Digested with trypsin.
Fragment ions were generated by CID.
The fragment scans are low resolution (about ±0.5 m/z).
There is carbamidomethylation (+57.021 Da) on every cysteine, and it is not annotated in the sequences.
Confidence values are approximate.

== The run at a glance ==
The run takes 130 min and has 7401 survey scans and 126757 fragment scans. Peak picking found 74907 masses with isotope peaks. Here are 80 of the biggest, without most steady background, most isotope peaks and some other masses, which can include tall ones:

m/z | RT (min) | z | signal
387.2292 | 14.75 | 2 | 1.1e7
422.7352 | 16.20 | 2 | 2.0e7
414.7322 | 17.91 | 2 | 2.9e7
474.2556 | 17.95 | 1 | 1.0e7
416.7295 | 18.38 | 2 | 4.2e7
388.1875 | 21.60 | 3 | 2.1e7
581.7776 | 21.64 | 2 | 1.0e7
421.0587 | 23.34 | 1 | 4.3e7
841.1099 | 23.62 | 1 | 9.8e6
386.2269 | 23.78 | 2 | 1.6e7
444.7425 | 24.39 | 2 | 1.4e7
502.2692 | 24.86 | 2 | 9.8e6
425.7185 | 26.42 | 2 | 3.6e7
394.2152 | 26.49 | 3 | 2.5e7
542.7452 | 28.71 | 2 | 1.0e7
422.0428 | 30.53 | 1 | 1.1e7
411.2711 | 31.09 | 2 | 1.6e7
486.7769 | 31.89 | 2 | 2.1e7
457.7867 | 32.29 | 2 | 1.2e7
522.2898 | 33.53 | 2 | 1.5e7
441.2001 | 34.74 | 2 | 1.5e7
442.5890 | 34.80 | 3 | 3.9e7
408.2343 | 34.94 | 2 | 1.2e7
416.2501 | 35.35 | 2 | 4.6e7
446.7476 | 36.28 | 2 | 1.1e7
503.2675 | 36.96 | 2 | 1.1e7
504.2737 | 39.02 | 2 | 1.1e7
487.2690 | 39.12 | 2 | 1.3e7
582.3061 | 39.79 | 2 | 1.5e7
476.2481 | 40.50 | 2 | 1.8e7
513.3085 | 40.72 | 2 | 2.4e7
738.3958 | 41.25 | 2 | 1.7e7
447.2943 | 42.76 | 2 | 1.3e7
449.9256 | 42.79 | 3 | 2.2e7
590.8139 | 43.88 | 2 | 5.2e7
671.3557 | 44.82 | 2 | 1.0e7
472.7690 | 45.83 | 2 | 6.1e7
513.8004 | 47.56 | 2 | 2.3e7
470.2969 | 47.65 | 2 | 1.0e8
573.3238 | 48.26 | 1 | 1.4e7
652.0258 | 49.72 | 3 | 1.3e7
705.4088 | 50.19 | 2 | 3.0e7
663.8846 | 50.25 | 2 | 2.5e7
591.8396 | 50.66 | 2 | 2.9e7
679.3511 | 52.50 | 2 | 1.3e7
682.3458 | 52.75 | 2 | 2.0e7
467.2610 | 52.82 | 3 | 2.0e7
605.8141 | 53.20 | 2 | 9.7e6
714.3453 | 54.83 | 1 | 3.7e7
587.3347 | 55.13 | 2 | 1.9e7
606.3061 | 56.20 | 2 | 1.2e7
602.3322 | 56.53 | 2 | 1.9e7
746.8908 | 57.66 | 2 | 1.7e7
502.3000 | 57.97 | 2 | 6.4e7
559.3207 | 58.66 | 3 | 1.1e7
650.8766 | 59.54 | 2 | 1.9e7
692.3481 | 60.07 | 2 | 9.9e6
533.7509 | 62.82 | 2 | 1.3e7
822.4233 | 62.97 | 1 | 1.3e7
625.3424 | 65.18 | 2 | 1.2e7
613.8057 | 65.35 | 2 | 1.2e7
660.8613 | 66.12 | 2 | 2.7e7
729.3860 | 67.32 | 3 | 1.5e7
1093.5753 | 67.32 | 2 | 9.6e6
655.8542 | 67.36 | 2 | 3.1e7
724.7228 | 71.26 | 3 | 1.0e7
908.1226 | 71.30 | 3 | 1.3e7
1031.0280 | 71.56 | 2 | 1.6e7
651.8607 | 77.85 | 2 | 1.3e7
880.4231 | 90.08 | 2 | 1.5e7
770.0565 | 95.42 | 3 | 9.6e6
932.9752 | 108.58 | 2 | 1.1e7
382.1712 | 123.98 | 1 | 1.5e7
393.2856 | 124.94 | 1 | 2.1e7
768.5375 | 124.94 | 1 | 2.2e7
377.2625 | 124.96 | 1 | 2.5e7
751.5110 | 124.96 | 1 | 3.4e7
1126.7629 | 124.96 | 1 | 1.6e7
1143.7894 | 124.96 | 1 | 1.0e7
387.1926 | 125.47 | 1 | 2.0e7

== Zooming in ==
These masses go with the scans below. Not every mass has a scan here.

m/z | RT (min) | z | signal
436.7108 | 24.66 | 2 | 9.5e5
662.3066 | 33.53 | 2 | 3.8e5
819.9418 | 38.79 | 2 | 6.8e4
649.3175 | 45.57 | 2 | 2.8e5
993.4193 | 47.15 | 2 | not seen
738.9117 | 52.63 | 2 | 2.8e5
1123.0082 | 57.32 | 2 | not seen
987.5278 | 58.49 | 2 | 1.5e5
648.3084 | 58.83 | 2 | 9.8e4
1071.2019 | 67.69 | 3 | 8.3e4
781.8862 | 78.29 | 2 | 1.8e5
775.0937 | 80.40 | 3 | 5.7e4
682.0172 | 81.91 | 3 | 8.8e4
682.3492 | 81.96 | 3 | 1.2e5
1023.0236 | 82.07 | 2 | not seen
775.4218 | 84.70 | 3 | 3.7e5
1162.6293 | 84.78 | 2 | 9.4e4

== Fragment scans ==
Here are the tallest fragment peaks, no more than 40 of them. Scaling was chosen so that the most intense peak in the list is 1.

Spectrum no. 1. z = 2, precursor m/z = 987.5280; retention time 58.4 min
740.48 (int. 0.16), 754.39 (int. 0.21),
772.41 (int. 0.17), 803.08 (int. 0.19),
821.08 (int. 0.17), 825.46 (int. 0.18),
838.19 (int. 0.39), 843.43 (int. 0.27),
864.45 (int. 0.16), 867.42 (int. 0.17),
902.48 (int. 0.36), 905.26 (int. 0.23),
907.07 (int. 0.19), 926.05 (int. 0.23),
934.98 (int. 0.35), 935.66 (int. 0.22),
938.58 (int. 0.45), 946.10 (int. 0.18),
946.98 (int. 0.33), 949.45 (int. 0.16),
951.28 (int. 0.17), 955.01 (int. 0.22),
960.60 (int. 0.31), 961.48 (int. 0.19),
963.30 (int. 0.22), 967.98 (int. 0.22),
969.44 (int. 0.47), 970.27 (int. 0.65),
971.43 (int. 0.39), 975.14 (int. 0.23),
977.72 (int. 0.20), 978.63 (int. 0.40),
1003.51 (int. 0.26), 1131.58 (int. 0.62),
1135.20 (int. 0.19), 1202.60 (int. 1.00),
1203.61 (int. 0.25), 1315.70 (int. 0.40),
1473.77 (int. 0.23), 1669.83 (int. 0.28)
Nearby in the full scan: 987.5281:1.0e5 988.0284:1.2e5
Peptide: ASATAVSAIAQTNQELLASK - 90%
Explained peaks: 1202.60 is y11; 1131.58 is y10; 1315.70 is y12; 978.63 is parent-H2O++; 902.48 is y8; 1669.83 is b17; 843.43 is b10; 1003.51 is y9; 1203.61 is y11 M+1; 1473.77 is y14; 754.39 is b9-H2O; 825.46 is b10-H2O; 772.41 is b9

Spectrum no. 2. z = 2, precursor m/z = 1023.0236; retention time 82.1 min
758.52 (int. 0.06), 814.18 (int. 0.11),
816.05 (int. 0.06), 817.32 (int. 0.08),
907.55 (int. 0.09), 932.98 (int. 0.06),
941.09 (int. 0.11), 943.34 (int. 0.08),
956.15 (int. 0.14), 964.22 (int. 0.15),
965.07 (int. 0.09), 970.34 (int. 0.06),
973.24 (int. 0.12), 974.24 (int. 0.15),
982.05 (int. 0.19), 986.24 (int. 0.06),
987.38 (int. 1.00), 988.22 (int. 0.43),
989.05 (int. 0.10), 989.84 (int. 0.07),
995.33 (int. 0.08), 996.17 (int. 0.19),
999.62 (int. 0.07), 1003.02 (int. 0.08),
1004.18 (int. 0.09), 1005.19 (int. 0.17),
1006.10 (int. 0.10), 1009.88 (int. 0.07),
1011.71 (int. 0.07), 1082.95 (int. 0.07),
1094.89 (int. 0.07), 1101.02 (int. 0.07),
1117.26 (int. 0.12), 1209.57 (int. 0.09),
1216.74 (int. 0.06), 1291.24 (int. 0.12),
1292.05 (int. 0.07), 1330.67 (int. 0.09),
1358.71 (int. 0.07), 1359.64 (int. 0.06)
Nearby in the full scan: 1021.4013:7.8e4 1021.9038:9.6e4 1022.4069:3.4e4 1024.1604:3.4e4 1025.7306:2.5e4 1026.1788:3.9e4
Peptide: GGILGVAEMDLTEAEAAQLR as its M+1 isotope - 35%; else AGVLGVAEMDLTEAEAAQLR as its M+1 isotope - 15%
More than one peptide fits the precursor and some of the fragments.
Explained peaks for the first candidate: 1330.67 is y12-NH3; 943.34 is b10; 1216.74 is y11; 758.52 is y7

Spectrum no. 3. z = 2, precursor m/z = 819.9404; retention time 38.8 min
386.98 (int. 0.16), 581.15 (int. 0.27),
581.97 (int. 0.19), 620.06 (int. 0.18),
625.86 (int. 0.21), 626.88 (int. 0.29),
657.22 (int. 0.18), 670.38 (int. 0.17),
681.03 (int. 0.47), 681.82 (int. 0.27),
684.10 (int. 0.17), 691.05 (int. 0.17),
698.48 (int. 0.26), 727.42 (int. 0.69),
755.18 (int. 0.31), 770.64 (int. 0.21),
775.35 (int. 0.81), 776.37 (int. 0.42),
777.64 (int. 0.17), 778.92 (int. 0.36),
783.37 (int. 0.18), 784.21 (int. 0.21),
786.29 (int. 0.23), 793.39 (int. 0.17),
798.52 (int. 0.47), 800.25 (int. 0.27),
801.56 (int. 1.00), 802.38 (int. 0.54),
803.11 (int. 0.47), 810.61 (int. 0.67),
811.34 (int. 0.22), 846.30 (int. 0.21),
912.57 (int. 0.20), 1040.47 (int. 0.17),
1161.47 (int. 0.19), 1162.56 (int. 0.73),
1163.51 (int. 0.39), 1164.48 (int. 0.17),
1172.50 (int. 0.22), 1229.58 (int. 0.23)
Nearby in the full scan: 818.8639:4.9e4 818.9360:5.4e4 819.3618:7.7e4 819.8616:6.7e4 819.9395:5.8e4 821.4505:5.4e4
Peptide: LLVTGADGNAPAQAAAAK - 90%
Explained peaks: 727.42 is y8 or b8; 810.61 is parent-H2O++; 798.52 is y9; 912.57 is y10 or b10; 670.38 is b7

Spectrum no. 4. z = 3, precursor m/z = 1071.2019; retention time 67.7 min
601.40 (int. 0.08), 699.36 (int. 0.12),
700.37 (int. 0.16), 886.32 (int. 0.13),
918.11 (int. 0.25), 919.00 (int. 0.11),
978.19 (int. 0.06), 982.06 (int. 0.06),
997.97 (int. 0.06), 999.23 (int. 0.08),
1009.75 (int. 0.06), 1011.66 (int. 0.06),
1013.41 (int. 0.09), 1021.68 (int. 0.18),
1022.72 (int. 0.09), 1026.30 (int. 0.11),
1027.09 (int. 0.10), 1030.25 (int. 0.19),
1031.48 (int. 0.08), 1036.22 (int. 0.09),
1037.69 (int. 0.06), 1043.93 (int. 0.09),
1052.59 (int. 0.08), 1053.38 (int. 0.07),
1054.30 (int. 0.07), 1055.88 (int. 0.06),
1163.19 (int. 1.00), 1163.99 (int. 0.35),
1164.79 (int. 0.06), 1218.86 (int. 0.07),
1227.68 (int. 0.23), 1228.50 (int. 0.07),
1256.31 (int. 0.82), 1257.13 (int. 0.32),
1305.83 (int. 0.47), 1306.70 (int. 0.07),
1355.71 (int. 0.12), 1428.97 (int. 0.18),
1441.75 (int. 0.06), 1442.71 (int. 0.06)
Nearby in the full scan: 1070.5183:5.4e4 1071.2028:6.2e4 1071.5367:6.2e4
Peptide: LAAVFVVGEPTDDDASEEQVVLVSHGGTVNR as its M+1 isotope - 60%
Explained peaks: 1163.19 is y22++; 1256.31 is y24++; 1305.83 is y25++; 1227.68 is y23++; 1428.97 is y27++; 700.37 is b7; 886.32 is b9; 601.40 is b6; 1009.75 is y29+++

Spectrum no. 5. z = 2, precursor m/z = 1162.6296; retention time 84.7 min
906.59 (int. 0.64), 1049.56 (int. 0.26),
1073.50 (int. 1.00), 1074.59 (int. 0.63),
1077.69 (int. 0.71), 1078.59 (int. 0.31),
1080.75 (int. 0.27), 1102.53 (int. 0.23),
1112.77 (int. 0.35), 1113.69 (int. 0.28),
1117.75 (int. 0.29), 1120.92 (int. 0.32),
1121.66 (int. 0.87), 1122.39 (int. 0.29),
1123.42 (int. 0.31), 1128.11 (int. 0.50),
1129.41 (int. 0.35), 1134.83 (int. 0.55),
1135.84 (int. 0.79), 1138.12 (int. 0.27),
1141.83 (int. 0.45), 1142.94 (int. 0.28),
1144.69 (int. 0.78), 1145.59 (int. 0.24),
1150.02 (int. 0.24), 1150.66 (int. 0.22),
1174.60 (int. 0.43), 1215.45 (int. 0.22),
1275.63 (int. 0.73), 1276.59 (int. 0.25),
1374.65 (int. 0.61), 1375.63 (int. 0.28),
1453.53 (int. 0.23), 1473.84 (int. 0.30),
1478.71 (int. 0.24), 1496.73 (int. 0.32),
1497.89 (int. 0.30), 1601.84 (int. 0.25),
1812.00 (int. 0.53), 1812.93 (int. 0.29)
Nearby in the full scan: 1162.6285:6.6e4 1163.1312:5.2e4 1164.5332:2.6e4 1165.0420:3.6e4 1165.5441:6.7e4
Peptide: GIGN[Deamidated]GLPLGAVVTTPEIASVMAQK - 85%
Explained peaks: 1073.50 is y10; 1275.63 is y12; 1077.69 is y22++; 906.59 is y18++; 1074.59 is y10 M+1; 1374.65 is y13; 1812.00 is y18; 1174.60 is y11; 1473.84 is y14; 1812.93 is y18 M+1; 1375.63 is y13 M+1; 1049.56 is b12; 1276.59 is y12 M+1; 1601.84 is y16; 1150.66 is b13

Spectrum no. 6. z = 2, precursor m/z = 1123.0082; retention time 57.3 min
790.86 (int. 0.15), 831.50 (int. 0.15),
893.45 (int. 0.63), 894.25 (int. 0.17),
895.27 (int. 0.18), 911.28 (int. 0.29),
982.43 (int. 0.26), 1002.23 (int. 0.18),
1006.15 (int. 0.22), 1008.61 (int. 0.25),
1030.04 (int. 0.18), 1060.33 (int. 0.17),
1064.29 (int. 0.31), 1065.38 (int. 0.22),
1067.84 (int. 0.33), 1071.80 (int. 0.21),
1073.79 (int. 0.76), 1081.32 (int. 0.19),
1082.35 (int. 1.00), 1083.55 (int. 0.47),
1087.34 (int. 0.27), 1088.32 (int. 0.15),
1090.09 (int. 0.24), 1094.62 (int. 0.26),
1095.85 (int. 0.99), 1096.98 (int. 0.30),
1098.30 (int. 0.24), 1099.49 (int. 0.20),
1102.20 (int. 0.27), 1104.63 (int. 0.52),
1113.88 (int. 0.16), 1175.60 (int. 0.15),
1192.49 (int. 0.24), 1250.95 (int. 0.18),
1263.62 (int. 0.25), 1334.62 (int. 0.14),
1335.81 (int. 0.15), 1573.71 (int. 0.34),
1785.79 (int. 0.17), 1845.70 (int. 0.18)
Peptide: DASADPDPAAAAADTTSLADAEAK - 90%
Explained peaks: 893.45 is y19++ or b10-H2O; 1573.71 is y17; 911.28 is b10; 982.43 is b11; 1263.62 is y13; 1192.49 is y12; 1030.04 is y22++; 1785.79 is y19; 1113.88 is parent-H2O++; 1335.81 is y14 M+1; 1334.62 is y14

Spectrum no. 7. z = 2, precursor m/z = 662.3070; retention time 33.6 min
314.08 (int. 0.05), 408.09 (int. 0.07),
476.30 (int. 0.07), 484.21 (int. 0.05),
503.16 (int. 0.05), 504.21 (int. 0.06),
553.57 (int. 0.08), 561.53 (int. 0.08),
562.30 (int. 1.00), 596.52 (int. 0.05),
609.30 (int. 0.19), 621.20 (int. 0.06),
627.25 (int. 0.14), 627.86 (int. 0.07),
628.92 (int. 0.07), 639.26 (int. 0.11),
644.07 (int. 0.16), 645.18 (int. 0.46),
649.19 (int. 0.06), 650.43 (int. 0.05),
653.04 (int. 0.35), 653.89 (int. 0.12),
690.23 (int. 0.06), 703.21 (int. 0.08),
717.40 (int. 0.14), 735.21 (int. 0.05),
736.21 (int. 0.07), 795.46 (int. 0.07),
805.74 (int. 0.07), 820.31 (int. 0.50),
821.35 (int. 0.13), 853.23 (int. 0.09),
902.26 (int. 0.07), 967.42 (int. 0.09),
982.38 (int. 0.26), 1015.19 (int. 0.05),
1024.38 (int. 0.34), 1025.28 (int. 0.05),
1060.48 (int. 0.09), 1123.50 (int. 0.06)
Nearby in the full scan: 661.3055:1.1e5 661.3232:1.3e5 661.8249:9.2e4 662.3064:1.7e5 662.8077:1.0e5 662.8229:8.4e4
Peptide: AEVGFGETDEAAK - 99%
Explained peaks: 562.30 is y11++; 820.31 is y8; 653.04 is parent-H2O++; 1024.38 is y10; 627.25 is y12++; 821.35 is y8 M+1; 967.42 is y9; 476.30 is a5; 690.23 is b7; 1123.50 is y11; 504.21 is b5; 1025.28 is y10 M+1; 484.21 is y9++

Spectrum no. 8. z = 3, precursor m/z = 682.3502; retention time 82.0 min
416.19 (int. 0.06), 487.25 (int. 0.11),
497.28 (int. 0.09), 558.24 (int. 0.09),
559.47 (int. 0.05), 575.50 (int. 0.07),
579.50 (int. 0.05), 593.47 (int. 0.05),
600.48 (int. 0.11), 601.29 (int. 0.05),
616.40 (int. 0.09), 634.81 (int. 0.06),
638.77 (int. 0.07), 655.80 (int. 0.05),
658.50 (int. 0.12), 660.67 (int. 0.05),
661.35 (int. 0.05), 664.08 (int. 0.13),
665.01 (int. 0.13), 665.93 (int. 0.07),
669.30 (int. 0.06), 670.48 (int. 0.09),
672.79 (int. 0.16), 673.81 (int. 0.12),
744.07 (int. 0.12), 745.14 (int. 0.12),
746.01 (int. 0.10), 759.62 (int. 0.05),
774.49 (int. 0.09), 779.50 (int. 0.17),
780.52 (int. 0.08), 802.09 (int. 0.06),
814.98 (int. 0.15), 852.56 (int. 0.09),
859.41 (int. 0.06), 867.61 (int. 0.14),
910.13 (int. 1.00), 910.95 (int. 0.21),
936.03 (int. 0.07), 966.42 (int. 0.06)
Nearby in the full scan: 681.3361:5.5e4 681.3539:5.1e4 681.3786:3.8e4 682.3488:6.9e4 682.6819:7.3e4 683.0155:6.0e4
Peptide: GGILGVAEMDLTEAEAAQLR as its M+1 isotope - 85%
Explained peaks: 779.50 is b16++; 814.98 is b17++ or y15-H2O++; 744.07 is b15++; 487.25 is y4; 558.24 is y5; 497.28 is b6; 774.49 is y14++; 852.56 is y16++; 416.19 is y3; 634.81 is b13-H2O++; 579.50 is b12++

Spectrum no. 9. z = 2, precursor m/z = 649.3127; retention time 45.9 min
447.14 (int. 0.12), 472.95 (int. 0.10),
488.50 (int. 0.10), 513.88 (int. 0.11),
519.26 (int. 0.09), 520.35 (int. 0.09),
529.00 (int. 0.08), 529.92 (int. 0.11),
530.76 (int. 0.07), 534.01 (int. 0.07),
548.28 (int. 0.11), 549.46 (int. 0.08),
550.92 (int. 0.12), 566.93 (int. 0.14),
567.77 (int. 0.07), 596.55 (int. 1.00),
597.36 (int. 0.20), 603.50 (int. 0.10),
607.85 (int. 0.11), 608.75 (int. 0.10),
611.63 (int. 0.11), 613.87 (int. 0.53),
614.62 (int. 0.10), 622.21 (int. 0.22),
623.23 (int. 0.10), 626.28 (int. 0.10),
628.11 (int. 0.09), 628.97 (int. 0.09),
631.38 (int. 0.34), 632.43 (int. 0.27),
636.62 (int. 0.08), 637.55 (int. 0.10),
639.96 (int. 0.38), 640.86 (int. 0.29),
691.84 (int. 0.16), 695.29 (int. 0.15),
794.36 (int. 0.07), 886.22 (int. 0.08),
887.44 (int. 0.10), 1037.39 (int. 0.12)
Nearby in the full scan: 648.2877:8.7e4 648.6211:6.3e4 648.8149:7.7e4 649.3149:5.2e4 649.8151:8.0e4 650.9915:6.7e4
Peptide: FLDQVM[Oxidation]TSGQR - 99%
Explained peaks: 639.96 is parent-H2O++; 695.29 is y6; 1037.39 is y9; 447.14 is y4; 548.28 is y5; 603.50 is b5; 519.26 is y9++; 794.36 is y7

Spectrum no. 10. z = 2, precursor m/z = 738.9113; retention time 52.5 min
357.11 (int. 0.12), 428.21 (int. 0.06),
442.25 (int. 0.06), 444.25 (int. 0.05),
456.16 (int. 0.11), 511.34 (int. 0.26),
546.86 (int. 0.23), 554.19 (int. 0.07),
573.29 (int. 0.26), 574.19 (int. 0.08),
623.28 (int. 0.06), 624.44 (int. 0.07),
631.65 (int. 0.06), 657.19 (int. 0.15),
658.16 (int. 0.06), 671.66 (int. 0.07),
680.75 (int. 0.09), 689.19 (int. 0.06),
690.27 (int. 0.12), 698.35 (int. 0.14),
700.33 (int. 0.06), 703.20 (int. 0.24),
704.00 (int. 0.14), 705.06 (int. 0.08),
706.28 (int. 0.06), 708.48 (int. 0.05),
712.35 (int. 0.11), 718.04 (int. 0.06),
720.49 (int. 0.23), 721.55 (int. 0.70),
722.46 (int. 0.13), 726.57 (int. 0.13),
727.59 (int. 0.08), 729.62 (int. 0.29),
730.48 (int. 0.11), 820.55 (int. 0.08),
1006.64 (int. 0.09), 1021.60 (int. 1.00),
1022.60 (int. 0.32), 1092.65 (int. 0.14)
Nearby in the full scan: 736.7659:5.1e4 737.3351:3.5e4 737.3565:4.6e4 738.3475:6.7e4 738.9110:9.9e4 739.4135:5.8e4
Peptide: VN[Deamidated]GIAPGPIGGTPGLR - 85%
Explained peaks: 1021.60 is y11; 1022.60 is y11 M+1; 511.34 is y11++; 546.86 is y12++; 657.19 is y7; 1092.65 is y12; 357.11 is a4; 690.27 is b8-NH3; 456.16 is b5; 820.55 is b9; 442.25 is y4; 428.21 is a5; 658.16 is y7 M+1

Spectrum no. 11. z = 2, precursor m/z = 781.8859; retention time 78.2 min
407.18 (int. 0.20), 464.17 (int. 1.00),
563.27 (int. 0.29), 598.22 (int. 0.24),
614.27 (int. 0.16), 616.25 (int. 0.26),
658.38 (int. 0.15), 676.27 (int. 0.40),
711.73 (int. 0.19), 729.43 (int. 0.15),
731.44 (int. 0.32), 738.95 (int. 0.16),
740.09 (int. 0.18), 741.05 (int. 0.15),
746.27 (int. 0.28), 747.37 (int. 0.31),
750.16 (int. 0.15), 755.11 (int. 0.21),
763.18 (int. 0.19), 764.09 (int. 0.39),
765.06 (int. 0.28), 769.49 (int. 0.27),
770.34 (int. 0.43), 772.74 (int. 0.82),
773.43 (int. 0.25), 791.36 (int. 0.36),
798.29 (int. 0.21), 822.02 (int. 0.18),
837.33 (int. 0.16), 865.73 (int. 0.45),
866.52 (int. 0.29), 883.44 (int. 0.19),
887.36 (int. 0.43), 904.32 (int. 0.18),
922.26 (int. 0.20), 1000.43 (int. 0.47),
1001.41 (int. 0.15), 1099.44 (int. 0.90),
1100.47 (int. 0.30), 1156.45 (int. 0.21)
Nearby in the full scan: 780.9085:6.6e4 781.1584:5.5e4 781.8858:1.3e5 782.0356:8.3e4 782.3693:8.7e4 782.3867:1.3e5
Peptide: [Acetyl]-ANMQESLALVGTMR - 90%
Explained peaks: 464.17 is y4; 1099.44 is b10; 772.74 is parent-H2O++; 1000.43 is b9; 887.36 is b8; 676.27 is y6; 747.37 is y7; 1100.47 is b10 M+1; 563.27 is y5; 616.25 is b5; 598.22 is b5-H2O; 1156.45 is b11; 798.29 is b7-H2O; 407.18 is y3; 658.38 is y6-H2O; 1001.41 is b9 M+1

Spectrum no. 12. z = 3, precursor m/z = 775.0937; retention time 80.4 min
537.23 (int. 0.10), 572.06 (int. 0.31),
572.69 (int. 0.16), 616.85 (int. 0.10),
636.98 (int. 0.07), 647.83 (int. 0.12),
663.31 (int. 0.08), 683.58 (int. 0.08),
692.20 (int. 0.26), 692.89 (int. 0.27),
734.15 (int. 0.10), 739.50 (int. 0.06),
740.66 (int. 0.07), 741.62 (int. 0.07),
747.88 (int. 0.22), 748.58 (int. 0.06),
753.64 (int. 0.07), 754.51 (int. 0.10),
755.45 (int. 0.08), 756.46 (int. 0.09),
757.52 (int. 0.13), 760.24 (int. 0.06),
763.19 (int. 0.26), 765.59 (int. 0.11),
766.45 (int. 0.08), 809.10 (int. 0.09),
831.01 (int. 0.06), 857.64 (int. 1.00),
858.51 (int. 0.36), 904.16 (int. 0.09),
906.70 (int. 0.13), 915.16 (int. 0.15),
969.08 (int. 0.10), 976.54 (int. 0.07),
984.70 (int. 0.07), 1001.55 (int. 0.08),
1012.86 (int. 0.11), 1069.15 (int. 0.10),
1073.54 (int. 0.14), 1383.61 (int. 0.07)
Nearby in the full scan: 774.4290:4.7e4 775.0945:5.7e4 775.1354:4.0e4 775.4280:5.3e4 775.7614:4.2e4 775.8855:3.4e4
Peptide: GIGNGLPLGAVVTTPEIASVMAQK - 90%
Explained peaks: 857.64 is y17++; 915.16 is b20-H2O++; 1073.54 is y10; 906.70 is y18++; 537.23 is y10++; 734.15 is y7; 616.85 is b14-H2O++; 663.31 is y6; 976.54 is y9; 831.01 is b18++

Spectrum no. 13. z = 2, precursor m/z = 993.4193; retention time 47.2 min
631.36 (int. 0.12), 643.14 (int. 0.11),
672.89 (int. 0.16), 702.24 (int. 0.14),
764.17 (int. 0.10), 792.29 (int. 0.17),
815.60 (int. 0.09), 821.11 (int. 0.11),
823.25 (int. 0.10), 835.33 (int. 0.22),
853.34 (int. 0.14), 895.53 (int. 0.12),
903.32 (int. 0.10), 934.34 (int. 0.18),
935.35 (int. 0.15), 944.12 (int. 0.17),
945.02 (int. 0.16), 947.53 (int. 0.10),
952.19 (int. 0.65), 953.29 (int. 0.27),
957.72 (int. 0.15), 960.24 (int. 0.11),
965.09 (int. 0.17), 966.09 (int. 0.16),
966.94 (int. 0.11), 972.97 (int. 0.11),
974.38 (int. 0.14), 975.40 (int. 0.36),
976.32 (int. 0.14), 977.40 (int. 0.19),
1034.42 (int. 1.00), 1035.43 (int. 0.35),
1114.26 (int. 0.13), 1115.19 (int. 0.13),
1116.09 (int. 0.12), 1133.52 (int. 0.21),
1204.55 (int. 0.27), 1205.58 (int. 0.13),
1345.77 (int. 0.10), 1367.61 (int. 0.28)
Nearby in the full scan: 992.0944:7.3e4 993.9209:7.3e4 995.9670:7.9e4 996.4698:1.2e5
Peptide: ECDDVYAVGDCATINQR - 90%
Explained peaks: 1034.42 is y9; 952.19 is b8; 1035.43 is y9 M+1; 1367.61 is y12; 1204.55 is y11; 953.29 is b8 M+1; 835.33 is b7-H2O; 1133.52 is y10; 977.40 is y8; 934.34 is b8-H2O; 702.24 is y6; 853.34 is b7; 1205.58 is y11 M+1; 631.36 is y5; 764.17 is b6-H2O

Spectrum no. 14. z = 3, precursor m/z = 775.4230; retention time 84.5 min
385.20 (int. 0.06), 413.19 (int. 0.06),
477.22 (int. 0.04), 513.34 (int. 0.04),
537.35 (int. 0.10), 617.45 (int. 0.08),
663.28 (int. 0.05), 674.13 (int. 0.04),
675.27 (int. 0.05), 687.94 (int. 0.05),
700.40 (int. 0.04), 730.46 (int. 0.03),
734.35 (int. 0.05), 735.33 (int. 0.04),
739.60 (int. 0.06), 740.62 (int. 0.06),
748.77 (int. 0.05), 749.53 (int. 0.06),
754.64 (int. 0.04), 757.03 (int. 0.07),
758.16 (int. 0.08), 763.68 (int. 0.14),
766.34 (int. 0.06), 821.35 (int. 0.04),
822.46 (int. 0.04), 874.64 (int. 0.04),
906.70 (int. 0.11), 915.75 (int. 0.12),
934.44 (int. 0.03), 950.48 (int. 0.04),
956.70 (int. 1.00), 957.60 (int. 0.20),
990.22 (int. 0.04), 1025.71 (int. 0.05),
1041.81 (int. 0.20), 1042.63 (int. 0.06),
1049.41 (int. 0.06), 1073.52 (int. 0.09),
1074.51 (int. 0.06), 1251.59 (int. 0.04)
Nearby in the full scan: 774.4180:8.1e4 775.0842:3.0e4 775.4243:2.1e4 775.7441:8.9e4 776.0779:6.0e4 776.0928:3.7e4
Against scan 12, the neutral mass is about 0.99 Da heavier. Shared peaks include that scan's y6, y7, y10, y10++ and y18++.
Peptide: GIGN[Deamidated]GLPLGAVVTTPEIASVMAQK - 80%
Explained peaks: 915.75 is b20-H2O++; 906.70 is y18++; 537.35 is y10++; 1073.52 is y10; 617.45 is b14-H2O++; 1074.51 is y10 M+1; 739.60 is b16++; 734.35 is y7; 1025.71 is b22++; 663.28 is y6; 687.94 is y13++; 950.48 is b11; 477.22 is y4; 1251.59 is b14; 513.34 is b6; 990.22 is b21++; 730.46 is b16-H2O++

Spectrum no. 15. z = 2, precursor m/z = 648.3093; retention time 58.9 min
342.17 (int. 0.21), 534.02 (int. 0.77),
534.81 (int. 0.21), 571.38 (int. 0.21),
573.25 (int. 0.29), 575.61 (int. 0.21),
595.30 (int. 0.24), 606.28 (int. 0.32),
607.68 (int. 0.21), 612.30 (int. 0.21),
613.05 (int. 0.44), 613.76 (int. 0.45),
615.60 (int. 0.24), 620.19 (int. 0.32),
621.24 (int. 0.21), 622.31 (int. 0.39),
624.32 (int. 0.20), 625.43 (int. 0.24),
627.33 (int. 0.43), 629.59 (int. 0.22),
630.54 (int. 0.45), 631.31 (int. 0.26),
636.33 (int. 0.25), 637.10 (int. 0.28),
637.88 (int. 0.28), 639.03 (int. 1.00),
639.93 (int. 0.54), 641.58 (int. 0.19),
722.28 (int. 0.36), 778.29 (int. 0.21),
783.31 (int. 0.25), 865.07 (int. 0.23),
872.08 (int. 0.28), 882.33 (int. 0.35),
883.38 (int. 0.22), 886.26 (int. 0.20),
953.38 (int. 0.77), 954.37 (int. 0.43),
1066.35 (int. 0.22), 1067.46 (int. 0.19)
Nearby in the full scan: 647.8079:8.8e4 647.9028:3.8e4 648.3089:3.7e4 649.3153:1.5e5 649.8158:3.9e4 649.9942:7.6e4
Peptide: DIIACGFDVER as its M+1 isotope - 99%
Explained peaks: 639.03 is parent-H2O++; 534.02 is y9++; 953.38 is y8; 954.37 is y8 M+1; 722.28 is y6; 882.33 is y7; 573.25 is b5; 883.38 is y7 M+1; 1066.35 is y9; 342.17 is b3; 612.30 is b6-H2O

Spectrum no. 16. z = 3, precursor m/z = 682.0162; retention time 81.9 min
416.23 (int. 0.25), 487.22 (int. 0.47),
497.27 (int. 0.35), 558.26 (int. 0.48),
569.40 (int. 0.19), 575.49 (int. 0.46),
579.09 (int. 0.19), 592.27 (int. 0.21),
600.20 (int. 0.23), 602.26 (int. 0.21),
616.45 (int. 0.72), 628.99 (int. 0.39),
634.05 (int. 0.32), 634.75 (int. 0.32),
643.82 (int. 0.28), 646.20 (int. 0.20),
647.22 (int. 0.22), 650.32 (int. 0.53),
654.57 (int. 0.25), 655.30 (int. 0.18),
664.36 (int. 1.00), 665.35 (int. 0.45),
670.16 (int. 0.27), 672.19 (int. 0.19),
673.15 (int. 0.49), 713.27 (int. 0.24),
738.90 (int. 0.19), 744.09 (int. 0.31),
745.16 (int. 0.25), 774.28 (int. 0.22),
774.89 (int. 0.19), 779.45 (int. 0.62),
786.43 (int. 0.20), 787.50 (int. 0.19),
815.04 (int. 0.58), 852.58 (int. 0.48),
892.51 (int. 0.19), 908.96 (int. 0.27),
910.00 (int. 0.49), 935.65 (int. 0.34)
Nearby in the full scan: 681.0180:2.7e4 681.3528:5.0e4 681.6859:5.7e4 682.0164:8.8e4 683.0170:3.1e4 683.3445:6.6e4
Peptide: AGVLGVAEMDLTEAEAAQLR - 85%; else GGILGVAEMDLTEAEAAQLR - 5%
More than one peptide fits the precursor and some of the fragments.
Explained peaks for the first candidate: 779.45 is b16++; 815.04 is b17++; 558.26 is y5; 852.58 is y16++; 487.22 is y4; 497.27 is b6; 935.65 is b19++; 744.09 is b15++; 643.82 is b13++; 908.96 is y17++; 416.23 is y3; 774.28 is y14++; 738.90 is y13++

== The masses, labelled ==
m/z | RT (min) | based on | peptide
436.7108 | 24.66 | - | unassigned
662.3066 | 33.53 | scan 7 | AEVGFGETDEAAK
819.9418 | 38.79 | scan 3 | LLVTGADGNAPAQAAAAK
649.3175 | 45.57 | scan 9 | FLDQVM[Oxidation]TSGQR
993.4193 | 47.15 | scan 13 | ECDDVYAVGDCATINQR
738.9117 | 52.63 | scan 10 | VN[Deamidated]GIAPGPIGGTPGLR
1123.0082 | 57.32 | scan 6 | DASADPDPAAAAADTTSLADAEAK
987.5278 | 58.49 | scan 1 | ASATAVSAIAQTNQELLASK
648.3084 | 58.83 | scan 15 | DIIACGFDVER as its M+1 isotope
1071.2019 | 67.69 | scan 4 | LAAVFVVGEPTDDDASEEQVVLVSHGGTVNR as its M+1 isotope (uncertain)
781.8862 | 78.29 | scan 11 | [Acetyl]-ANMQESLALVGTMR
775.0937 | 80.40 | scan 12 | GIGNGLPLGAVVTTPEIASVMAQK
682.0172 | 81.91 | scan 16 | AGVLGVAEMDLTEAEAAQLR
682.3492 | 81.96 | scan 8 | GGILGVAEMDLTEAEAAQLR as its M+1 isotope
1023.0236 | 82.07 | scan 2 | GGILGVAEMDLTEAEAAQLR as its M+1 isotope (only a guess)
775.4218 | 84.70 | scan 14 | GIGN[Deamidated]GLPLGAVVTTPEIASVMAQK (uncertain)
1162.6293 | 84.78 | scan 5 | GIGN[Deamidated]GLPLGAVVTTPEIASVMAQK